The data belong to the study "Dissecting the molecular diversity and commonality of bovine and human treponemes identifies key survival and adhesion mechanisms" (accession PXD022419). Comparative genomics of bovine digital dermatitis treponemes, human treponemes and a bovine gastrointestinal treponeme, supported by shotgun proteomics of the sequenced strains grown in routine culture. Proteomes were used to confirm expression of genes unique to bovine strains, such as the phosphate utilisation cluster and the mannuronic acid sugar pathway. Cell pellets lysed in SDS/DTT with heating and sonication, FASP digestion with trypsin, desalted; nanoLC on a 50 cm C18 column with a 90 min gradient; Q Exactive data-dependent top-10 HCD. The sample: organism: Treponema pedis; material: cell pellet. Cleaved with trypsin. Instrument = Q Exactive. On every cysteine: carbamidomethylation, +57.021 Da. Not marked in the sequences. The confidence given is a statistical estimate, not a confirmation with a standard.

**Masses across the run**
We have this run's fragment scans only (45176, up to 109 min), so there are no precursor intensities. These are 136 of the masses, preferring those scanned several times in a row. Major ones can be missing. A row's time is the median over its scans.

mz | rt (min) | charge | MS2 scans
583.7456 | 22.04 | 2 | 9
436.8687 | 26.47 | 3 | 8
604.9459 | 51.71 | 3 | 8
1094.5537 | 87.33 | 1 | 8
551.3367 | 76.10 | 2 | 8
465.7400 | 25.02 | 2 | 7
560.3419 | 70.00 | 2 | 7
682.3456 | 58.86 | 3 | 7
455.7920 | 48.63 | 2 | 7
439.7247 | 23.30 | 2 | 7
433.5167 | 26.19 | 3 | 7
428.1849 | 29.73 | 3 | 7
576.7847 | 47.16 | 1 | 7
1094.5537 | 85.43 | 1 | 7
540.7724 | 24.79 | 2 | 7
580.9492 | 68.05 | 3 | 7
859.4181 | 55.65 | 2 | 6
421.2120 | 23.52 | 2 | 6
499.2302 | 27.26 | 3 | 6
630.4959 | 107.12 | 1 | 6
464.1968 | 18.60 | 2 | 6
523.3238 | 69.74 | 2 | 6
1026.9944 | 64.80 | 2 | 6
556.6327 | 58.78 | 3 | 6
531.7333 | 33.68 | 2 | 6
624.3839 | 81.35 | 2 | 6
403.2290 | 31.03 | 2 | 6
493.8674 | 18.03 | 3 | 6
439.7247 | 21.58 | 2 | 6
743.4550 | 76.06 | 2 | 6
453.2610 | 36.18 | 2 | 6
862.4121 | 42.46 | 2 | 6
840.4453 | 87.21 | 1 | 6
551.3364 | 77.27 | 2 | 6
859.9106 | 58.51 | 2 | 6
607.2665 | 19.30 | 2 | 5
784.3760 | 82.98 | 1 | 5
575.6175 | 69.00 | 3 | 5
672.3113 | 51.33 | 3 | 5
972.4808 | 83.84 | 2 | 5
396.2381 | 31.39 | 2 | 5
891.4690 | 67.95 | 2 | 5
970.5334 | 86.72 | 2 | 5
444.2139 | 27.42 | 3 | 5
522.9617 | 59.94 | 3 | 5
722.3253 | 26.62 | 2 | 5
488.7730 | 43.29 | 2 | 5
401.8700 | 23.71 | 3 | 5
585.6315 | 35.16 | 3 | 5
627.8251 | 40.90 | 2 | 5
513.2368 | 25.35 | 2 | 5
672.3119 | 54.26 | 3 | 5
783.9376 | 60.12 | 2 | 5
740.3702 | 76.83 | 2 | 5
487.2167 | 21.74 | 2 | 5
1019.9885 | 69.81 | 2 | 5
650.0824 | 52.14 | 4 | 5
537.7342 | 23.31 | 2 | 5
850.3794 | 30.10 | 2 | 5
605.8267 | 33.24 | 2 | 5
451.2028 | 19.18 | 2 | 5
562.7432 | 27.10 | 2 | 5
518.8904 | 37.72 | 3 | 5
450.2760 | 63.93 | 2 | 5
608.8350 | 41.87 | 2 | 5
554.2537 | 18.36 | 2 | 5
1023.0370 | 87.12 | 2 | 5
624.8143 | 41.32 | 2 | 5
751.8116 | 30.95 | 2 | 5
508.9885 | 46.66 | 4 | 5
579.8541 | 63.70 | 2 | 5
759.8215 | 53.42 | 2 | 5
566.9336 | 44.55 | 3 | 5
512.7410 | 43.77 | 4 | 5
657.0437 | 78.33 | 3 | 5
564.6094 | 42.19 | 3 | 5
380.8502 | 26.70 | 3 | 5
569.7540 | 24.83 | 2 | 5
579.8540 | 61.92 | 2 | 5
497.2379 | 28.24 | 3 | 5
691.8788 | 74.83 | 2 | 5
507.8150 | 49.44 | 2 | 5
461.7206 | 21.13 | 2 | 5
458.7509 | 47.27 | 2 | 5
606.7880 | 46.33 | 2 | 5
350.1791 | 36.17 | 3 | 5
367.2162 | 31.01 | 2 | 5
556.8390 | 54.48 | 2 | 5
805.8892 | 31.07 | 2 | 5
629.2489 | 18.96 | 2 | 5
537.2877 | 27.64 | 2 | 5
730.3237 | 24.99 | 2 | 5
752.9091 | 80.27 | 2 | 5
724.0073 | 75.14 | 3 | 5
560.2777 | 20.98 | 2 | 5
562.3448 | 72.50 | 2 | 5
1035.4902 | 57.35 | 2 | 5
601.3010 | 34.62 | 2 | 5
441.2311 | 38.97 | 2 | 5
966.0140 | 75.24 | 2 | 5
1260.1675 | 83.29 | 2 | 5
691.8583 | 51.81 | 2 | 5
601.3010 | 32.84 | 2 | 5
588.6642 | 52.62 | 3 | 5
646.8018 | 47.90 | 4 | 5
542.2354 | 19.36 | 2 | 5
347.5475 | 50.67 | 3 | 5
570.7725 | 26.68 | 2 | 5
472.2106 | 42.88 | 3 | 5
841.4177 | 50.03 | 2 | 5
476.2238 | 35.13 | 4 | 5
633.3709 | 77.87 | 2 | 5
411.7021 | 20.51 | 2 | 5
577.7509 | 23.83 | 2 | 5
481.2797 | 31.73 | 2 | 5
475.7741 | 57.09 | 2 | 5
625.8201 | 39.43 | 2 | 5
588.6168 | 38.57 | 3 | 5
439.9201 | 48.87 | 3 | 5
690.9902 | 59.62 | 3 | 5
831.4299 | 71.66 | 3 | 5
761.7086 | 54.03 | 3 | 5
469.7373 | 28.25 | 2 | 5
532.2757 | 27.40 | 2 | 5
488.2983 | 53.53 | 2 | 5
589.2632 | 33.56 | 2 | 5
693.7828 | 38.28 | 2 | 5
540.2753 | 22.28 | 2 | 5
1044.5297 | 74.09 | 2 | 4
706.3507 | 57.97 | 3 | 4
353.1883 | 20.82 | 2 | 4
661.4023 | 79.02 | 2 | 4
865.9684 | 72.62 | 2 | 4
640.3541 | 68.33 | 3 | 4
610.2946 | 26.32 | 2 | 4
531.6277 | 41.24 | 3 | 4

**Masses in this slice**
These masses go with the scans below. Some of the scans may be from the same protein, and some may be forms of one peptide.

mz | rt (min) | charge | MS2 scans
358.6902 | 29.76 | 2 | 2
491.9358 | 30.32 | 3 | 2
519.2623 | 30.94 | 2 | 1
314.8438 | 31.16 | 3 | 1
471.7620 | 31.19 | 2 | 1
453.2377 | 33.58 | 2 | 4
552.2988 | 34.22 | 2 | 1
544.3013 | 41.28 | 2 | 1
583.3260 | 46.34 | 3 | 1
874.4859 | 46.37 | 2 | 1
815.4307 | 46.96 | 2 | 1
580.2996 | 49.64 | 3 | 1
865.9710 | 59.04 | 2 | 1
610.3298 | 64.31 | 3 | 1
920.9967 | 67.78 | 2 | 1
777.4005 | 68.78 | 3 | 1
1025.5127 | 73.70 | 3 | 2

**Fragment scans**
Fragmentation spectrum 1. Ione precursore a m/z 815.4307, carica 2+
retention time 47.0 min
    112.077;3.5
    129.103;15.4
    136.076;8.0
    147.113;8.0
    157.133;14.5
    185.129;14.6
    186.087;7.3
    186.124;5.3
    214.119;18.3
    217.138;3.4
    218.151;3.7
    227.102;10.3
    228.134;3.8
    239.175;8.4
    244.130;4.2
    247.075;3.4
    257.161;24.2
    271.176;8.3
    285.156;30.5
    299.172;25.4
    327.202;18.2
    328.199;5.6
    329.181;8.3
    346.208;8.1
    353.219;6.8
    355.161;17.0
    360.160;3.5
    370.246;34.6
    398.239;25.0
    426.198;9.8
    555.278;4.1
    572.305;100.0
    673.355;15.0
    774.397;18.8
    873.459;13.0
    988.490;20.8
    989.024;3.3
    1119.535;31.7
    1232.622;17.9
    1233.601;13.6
First choice: LAGGVIMDVTTPEQAK (confidence 99%)
From: Pyridoxal 5'-phosphate synthase subunit PdxS (pdxS, S6A3I1, Treponema pedis)
Marked peaks:
- y1+, 147.113
- y2+, 218.151
- y3+, 346.208
- y5+, 572.305
- y6+, 673.355
- y7+, 774.397
- y8+, 873.459
- y9+, 988.490
- y10+, 1119.535
- y11+, 1232.622
- b2+, 185.129
- b4+, 299.172
- b5+, 398.239
- y1-H2O+, 129.103
- y3-H2O+, 328.199
- y3-NH3+, 329.181
- y5-NH3+, 555.278
- a2+, 157.133
- a4+, 271.176
- a5+, 370.246
- int AGG, 186.087
- int GGV, 214.119
- int PE, 227.102
- int MD, 247.075
- int AGGV, 285.156
- int GGVI, 327.202
- int PEQ, 355.161
- int IMD, 360.160
- int PEQA, 426.198

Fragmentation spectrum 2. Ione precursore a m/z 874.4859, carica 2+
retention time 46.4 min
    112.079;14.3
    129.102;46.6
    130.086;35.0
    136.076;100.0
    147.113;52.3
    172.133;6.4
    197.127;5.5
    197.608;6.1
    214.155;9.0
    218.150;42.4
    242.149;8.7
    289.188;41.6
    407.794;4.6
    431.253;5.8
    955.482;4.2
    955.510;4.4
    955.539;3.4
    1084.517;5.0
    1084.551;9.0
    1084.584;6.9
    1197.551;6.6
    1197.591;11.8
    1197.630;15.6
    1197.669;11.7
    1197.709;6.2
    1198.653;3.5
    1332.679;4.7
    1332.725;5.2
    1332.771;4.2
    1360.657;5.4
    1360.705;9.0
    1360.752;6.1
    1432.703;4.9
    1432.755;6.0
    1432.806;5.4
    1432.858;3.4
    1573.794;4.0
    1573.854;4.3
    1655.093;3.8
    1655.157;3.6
First choice: QLTVLREDELYVAAK (confidence 98%)
From: Pyridoxal 5'-phosphate synthase subunit PdxS (pdxS, S6A3I1, Treponema pedis)
Marked peaks:
- y1+, 147.113
- y2+, 218.150
- y3+, 289.188
- b2+, 242.149
- b8+, 955.510
- b9+, 1084.551
- b10+, 1197.630
- b11+, 1360.705
- y1-H2O+, 129.102
- y1-NH3+, 130.086
- a2+, 214.155
- immonium Y, 136.076

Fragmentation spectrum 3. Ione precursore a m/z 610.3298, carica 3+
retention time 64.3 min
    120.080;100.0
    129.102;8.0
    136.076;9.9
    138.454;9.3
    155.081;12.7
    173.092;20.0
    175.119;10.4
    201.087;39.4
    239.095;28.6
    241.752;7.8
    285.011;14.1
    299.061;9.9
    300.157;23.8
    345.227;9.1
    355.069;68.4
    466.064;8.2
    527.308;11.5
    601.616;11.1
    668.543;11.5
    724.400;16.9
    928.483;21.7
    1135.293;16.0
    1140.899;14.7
First choice: no peptide assigned

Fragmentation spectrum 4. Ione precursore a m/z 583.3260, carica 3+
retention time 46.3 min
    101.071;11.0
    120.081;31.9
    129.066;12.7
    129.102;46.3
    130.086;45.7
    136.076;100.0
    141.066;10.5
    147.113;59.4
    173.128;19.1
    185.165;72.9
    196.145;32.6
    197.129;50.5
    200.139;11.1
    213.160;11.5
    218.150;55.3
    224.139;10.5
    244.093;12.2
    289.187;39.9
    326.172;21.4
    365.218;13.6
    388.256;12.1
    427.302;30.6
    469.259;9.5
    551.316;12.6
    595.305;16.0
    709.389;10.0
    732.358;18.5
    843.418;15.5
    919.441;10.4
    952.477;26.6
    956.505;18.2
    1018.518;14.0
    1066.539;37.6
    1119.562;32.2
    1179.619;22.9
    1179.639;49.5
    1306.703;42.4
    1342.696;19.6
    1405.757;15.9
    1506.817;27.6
Same neutral mass as scan 2, at another charge and at about the same time. Recurring here: scan 2's y1+, y2+ and y3+.
First choice: QLTVLREDELYVAAK (confidence 99%)
From: Pyridoxal 5'-phosphate synthase subunit PdxS (pdxS, S6A3I1, Treponema pedis)
Marked peaks:
- y1+, 147.113
- y2+, 218.150
- y3+, 289.187
- y4+, 388.256
- y5+, 551.316
- y11+, 1306.703
- y12+, 1405.757
- y13+, 1506.817
- y1-H2O+, 129.102
- y1-NH3+, 130.086
- y2-H2O+, 200.139
- b2-H2O+, 224.139
- b3-NH3+, 326.172
- b8-H2O++, 469.259
- b10-H2O+, 1179.639
- b11-H2O+, 1342.696
- a1+, 101.071
- int VL-CO, 185.165
- int VL, 213.160
- immonium Y, 136.076

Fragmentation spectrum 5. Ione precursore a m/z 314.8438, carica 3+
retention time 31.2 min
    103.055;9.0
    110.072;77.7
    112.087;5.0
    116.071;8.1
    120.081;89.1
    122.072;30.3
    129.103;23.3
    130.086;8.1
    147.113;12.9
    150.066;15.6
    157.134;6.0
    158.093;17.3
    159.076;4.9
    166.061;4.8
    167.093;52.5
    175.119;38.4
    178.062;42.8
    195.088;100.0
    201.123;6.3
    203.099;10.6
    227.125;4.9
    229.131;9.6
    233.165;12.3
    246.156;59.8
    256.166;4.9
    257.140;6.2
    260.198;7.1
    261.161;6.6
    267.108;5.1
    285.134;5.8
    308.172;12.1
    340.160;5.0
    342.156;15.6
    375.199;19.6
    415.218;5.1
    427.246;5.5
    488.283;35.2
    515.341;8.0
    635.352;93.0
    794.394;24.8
First choice: IGHFIEAR (confidence 99%)
From: Pyridoxal 5'-phosphate synthase subunit PdxS (pdxS, S6A3I1, Treponema pedis)
Marked peaks:
- y1+, 175.119
- y2+, 246.156
- y3+, 375.199
- y4+, 488.283
- y5+, 635.352
- y7++, 415.218
- b3+, 308.172
- y1-NH3+, 158.093
- y2-NH3+, 229.131
- int GH-CO, 167.093
- int GH, 195.088
- int FI-CO, 233.165
- int HF-CO, 257.140
- int FI, 261.161
- int HF, 285.134
- int GHF, 342.156
- immonium H, 110.072
- immonium R-NH3, 112.087
- immonium F, 120.081

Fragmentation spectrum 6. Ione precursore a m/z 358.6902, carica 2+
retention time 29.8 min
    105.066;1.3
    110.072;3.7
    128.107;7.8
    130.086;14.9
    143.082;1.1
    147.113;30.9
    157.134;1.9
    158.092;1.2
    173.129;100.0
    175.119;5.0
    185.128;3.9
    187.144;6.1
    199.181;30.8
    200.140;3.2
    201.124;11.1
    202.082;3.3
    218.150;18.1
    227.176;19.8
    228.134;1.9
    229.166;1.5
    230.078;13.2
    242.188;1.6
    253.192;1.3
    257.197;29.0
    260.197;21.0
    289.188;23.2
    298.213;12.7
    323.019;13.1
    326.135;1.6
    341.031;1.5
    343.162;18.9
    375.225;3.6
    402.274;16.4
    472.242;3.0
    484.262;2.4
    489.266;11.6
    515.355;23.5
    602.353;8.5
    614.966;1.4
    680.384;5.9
First choice: no confident match

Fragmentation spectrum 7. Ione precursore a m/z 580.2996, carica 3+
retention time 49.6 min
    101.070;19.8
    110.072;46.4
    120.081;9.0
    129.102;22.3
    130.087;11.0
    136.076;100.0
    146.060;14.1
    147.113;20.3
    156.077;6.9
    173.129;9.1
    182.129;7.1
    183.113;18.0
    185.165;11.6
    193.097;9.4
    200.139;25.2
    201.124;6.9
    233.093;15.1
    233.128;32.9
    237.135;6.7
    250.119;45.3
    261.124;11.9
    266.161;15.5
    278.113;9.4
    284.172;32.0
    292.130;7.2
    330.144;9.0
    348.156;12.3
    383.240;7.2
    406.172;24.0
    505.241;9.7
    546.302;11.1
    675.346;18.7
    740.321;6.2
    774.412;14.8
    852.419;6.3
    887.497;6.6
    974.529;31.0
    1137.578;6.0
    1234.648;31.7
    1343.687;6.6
First choice: NYQVPYSLVEYVHK (confidence 99%)
From: Pyridoxal 5'-phosphate synthase subunit PdxS (pdxS, S6A3I1, Treponema pedis)
Marked peaks:
- y1+, 147.113
- y2+, 284.172
- y3+, 383.240
- y4+, 546.302
- y5+, 675.346
- y6+, 774.412
- y7+, 887.497
- y8+, 974.529
- y10+, 1234.648
- b2+, 278.113
- b3+, 406.172
- b4+, 505.241
- y1-H2O+, 129.102
- y1-NH3+, 130.087
- y2-H2O+, 266.161
- a2+, 250.119
- int SL-CO, 173.129
- int SL-H2O, 183.113
- int SL, 201.124
- int PY-CO, 233.128
- int VH, 237.135
- int PY, 261.124
- int YQ, 292.130
- int PYS-H2O, 330.144
- int PYS, 348.156
- immonium Q, 101.070
- immonium H, 110.072
- immonium Y, 136.076

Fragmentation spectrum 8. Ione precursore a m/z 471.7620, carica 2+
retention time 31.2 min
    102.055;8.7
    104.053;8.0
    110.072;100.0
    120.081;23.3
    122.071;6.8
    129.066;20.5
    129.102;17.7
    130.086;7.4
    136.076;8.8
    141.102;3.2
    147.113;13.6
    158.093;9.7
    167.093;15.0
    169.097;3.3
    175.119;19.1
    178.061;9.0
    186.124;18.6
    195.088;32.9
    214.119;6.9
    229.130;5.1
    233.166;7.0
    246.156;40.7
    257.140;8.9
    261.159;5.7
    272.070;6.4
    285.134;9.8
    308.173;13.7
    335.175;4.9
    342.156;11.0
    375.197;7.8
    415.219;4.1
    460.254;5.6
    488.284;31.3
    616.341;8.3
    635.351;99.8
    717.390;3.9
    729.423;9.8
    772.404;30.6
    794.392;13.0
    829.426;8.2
Same neutral mass as scan 5, in a different charge state and at about the same time. Shared peaks include that scan's b3+, y1+, y2+, y3+, y4+, y5+ and y7++.
First choice: IGHFIEAR (confidence 99%)
From: Pyridoxal 5'-phosphate synthase subunit PdxS (pdxS, S6A3I1, Treponema pedis)
Marked peaks:
- y1+, 175.119
- y2+, 246.156
- y3+, 375.197
- y4+, 488.284
- y5+, 635.351
- y6+, 772.404
- y7+, 829.426
- y7++, 415.219
- b3+, 308.173
- y1-NH3+, 158.093
- y2-NH3+, 229.130
- int GH-CO, 167.093
- int GH, 195.088
- int FI-CO, 233.166
- int HF-CO, 257.140
- int FI, 261.159
- int HF, 285.134
- int GHF, 342.156
- immonium E, 102.055
- immonium H, 110.072
- immonium F, 120.081

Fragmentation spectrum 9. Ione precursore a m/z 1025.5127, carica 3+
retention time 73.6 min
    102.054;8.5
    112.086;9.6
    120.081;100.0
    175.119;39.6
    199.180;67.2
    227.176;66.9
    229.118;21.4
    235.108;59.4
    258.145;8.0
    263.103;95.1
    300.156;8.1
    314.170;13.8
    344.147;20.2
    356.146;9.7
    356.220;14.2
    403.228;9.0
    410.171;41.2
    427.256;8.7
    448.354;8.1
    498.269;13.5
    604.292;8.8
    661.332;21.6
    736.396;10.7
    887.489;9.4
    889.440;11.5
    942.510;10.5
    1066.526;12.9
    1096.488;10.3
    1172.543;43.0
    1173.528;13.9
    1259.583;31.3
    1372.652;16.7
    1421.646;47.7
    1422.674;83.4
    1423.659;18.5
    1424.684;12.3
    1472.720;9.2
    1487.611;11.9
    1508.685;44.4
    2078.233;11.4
First choice: ILEAIDIDFIDESEVLSPADEVYHVDK (confidence 90%)
From: Pyridoxal 5'-phosphate synthase subunit PdxS (pdxS, S6A3I1, Treponema pedis)
Marked peaks:
- y4+, 498.269
- y5+, 661.332
- y7+, 889.440
- y10+, 1172.543
- y11+, 1259.583
- y12+, 1372.652
- y25++, 1424.684
- b2+, 227.176
- b3+, 356.220
- b4+, 427.256
- y26-NH3++, 1472.720
- a2+, 199.180
- int AID, 300.156
- int LEA, 314.170
- int DID, 344.147
- immonium F, 120.081

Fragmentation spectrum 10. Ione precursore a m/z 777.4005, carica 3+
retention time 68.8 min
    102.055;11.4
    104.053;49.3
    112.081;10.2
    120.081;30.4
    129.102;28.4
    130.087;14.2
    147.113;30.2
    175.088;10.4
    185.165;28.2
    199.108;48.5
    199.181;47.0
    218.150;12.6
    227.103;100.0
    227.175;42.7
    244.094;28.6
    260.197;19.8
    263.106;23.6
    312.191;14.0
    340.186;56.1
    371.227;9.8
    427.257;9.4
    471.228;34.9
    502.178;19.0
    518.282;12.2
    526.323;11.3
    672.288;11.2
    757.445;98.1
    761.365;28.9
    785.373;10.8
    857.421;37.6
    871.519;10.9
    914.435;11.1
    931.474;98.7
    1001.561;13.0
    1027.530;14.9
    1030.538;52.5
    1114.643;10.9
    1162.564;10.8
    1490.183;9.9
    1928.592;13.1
First choice: ILAEVSEDLGAAMVGINEEEIK (confidence 99%)
From: Pyridoxal 5'-phosphate synthase subunit PdxS (pdxS, S6A3I1, Treponema pedis)
Marked peaks:
- y1+, 147.113
- y2+, 260.197
- y4+, 518.282
- y6+, 761.365
- y8+, 931.474
- y9+, 1030.538
- b2+, 227.175
- b4+, 427.257
- b5+, 526.323
- b8+, 857.421
- b10+, 1027.530
- y1-H2O+, 129.102
- y1-NH3+, 130.087
- y3-H2O+, 371.227
- a2+, 199.181
- int NE, 244.094
- int NEEE, 502.178
- immonium E, 102.055
- immonium M, 104.053

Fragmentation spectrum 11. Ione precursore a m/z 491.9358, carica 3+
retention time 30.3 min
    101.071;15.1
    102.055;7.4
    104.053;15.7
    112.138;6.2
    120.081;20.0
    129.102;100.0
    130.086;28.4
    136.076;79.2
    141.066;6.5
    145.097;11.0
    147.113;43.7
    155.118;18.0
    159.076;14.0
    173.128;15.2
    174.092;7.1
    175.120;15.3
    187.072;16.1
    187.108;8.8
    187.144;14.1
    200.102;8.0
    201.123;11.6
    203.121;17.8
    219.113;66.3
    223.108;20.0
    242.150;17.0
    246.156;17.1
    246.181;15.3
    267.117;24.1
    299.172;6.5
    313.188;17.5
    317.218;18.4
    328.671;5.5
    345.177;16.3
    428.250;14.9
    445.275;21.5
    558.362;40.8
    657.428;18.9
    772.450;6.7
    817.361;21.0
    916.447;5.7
First choice: TKGEAGTGDVIQAVK (confidence 99%)
From: Pyridoxal 5'-phosphate synthase subunit PdxS (pdxS, S6A3I1, Treponema pedis)
Marked peaks:
- y1+, 147.113
- y2+, 246.181
- y3+, 317.218
- y4+, 445.275
- y5+, 558.362
- y6+, 657.428
- y7+, 772.450
- b9+, 817.361
- b10+, 916.447
- y1-H2O+, 129.102
- y1-NH3+, 130.086
- y4-NH3+, 428.250
- int QAV, 299.172
- int IQA, 313.188
- immonium Q, 101.071
- immonium E, 102.055

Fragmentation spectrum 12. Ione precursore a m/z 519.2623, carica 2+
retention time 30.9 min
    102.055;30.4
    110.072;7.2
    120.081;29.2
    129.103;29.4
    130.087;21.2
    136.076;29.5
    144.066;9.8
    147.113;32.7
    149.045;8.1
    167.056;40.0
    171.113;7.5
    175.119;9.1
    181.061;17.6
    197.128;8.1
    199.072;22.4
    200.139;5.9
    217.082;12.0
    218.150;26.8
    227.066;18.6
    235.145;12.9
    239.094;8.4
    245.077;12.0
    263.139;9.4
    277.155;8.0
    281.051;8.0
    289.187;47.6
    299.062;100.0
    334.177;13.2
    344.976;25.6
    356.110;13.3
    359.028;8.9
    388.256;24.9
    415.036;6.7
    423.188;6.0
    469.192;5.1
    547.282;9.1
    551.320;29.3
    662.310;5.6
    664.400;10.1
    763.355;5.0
Relative to scan 4, this peptide measures about 710.45 Da lighter. The peaks in common include that scan's y1+, y2+, y3+, y4+ and y5+.
First choice: EDELYVAAK (confidence 99%)
From: Pyridoxal 5'-phosphate synthase subunit PdxS (pdxS, S6A3I1, Treponema pedis)
Marked peaks:
- y1+, 147.113
- y2+, 218.150
- y3+, 289.187
- y4+, 388.256
- y5+, 551.320
- y6+, 664.400
- b2+, 245.077
- y1-H2O+, 129.103
- y1-NH3+, 130.087
- y2-H2O+, 200.139
- b2-H2O+, 227.066
- b3-H2O+, 356.110
- b4-H2O+, 469.192
- a1+, 102.055
- a2+, 217.082
- int VA, 171.113
- int YV-CO, 235.145
- int YV, 263.139
- int LY, 277.155
- int YVA, 334.177
- immonium Y, 136.076

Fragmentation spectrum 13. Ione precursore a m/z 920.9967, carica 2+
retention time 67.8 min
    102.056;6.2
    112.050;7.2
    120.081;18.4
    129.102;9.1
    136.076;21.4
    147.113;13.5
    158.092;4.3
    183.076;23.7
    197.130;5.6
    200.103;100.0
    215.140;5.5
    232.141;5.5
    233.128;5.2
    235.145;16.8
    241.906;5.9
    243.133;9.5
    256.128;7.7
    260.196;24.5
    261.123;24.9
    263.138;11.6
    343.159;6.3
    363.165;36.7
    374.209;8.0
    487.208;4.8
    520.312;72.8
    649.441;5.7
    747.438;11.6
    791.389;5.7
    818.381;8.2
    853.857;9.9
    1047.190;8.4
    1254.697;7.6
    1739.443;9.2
First choice: AQYVFLDSGIGGLPYLK (confidence 90%)
From: Glutamate racemase (murI, S6A4H0, Treponema pedis)
Marked peaks:
- y1+, 147.113
- y2+, 260.196
- y4+, 520.312
- y7+, 747.438
- b2+, 200.103
- b3+, 363.165
- y1-H2O+, 129.102
- b2-NH3+, 183.076
- int PY-CO, 233.128
- int YV-CO, 235.145
- int PY, 261.123
- int YV, 263.138
- int LPY, 374.209
- immonium F, 120.081
- immonium Y, 136.076

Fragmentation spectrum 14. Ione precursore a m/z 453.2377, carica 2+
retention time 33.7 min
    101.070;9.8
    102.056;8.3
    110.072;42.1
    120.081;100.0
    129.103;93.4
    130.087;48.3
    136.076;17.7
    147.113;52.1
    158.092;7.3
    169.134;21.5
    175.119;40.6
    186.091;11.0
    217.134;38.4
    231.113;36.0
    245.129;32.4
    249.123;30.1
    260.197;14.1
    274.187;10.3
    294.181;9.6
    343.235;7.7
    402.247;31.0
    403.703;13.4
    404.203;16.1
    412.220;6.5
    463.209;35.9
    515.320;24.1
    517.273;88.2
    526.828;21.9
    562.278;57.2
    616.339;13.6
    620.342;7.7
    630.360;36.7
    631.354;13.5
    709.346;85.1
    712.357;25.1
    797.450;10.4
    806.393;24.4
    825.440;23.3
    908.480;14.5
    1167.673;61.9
First choice: VPFVCGAR (confidence 99%)
From: Pyridoxal 5'-phosphate synthase subunit PdxS (pdxS, S6A3I1, Treponema pedis)
Marked peaks:
- y1+, 175.119
- y4+, 463.209
- y5+, 562.278
- y6+, 709.346
- y7+, 806.393
- y7++, 403.703
- y1-NH3+, 158.092
- a2+, 169.134
- immonium F, 120.081

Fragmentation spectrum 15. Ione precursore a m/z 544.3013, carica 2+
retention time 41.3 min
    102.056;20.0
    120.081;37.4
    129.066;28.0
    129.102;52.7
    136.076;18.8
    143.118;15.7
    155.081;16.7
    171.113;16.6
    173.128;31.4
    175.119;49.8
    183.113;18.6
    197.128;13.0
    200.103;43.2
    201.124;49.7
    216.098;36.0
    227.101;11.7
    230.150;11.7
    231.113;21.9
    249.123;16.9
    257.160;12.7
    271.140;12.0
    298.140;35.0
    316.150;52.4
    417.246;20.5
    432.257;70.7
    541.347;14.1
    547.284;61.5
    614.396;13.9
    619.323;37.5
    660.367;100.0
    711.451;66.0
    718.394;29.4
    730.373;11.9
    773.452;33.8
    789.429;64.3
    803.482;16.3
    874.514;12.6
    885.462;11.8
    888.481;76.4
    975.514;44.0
First choice: AGAVAVMALER (confidence 99%)
From: Pyridoxal 5'-phosphate synthase subunit PdxS (pdxS, S6A3I1, Treponema pedis)
Marked peaks:
- y1+, 175.119
- y3+, 417.246
- y5+, 619.323
- y6+, 718.394
- y7+, 789.429
- b2+, 129.066
- b3+, 200.103
- immonium E, 102.056

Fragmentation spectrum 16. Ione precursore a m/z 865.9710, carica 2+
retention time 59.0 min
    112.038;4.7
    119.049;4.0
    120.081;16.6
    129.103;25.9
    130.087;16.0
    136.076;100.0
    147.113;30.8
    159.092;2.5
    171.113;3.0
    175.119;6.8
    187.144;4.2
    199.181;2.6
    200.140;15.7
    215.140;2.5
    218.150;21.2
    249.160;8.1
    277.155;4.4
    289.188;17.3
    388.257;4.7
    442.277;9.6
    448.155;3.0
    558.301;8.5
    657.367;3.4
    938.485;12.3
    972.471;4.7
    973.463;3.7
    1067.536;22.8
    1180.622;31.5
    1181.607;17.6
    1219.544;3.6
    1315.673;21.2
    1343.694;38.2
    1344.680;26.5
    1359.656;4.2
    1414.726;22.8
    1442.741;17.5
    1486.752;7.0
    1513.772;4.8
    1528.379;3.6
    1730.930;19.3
Against scan 4, this peptide measures about 17.03 Da lighter. Shared peaks include scan 4's y1+, y2+, y3+ and y4+.
First choice: [Gln->pyro-Glu]-QLTVLREDELYVAAK (confidence 99%)
From: Pyridoxal 5'-phosphate synthase subunit PdxS (pdxS, S6A3I1, Treponema pedis)
Marked peaks:
- y1+, 147.113
- y2+, 218.150
- y3+, 289.188
- y4+, 388.257
- b1+, 112.038
- b8+, 938.485
- b9+, 1067.536
- b10+, 1180.622
- b11+, 1343.694
- b12+, 1442.741
- b13+, 1513.772
- y1-H2O+, 129.103
- y1-NH3+, 130.087
- y2-H2O+, 200.140
- parent+, 1730.930
- int VA, 171.113
- int LT-CO, 187.144
- int LT, 215.140
- int LY-CO, 249.160
- int LY, 277.155
- immonium Y, 136.076

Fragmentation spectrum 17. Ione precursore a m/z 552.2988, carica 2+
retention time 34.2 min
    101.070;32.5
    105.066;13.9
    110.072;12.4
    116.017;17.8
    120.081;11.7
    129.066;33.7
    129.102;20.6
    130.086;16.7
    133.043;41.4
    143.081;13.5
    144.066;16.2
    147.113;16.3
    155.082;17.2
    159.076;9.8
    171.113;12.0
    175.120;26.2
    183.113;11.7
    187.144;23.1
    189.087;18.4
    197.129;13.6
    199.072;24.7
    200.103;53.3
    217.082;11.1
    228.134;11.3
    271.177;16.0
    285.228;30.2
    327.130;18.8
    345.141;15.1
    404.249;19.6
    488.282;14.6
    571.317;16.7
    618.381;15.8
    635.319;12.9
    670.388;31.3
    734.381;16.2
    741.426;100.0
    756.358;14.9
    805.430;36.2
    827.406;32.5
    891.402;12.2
Relative to scan 15, this peptide measures about 16.00 Da heavier. The peaks in common include that scan's b2+, b3+ and y1+. Shifted by that mass: scan 15's y5+ to 635.319, y6+ to 734.381, y7+ to 805.430.
First choice: AGAVAVM[Oxidation]ALER (confidence 99%)
From: Pyridoxal 5'-phosphate synthase subunit PdxS (pdxS, S6A3I1, Treponema pedis)
Marked peaks:
- y1+, 175.120
- y4+, 488.282
- y5+, 635.319
- y6+, 734.381
- y7+, 805.430
- b2+, 129.066
- b3+, 200.103
- y5-CH4SO+, 571.317
- y6-CH4SO+, 670.388
- y7-CH4SO+, 741.426
- a2+, 101.070
- int GAV, 228.134

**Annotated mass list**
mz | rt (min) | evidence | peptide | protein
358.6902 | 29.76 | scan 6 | unknown | -
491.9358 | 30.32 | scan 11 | TKGEAGTGDVIQAVK | pdxS
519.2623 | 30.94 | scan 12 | EDELYVAAK | pdxS
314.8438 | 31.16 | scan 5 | IGHFIEAR | pdxS
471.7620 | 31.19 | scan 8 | IGHFIEAR | pdxS
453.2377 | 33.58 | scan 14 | VPFVCGAR | pdxS
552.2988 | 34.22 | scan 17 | AGAVAVM[Oxidation]ALER | pdxS
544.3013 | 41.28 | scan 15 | AGAVAVMALER | pdxS
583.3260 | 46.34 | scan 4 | QLTVLREDELYVAAK | pdxS
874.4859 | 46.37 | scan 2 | QLTVLREDELYVAAK | pdxS
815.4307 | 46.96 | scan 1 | LAGGVIMDVTTPEQAK | pdxS
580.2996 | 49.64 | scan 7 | NYQVPYSLVEYVHK | pdxS
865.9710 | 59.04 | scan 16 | [Gln->pyro-Glu]-QLTVLREDELYVAAK | pdxS
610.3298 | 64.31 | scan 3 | unknown | -
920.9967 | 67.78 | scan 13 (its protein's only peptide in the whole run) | AQYVFLDSGIGGLPYLK | murI (rests on one peptide)
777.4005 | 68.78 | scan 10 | ILAEVSEDLGAAMVGINEEEIK | pdxS
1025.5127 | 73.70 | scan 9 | ILEAIDIDFIDESEVLSPADEVYHVDK | pdxS

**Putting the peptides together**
- Scans 1, 2, 4, 5, 7, 8, 9, 10, 11, 12, 14, 15, 16 and 17: 10 peptides of Pyridoxal 5'-phosphate synthase subunit PdxS (pdxS, S6A3I1, Treponema pedis). These scans cover residues 7-22, 27-37, 74-108, 113-120, 138-152, 163-191 and 253-274 of its 282 residues.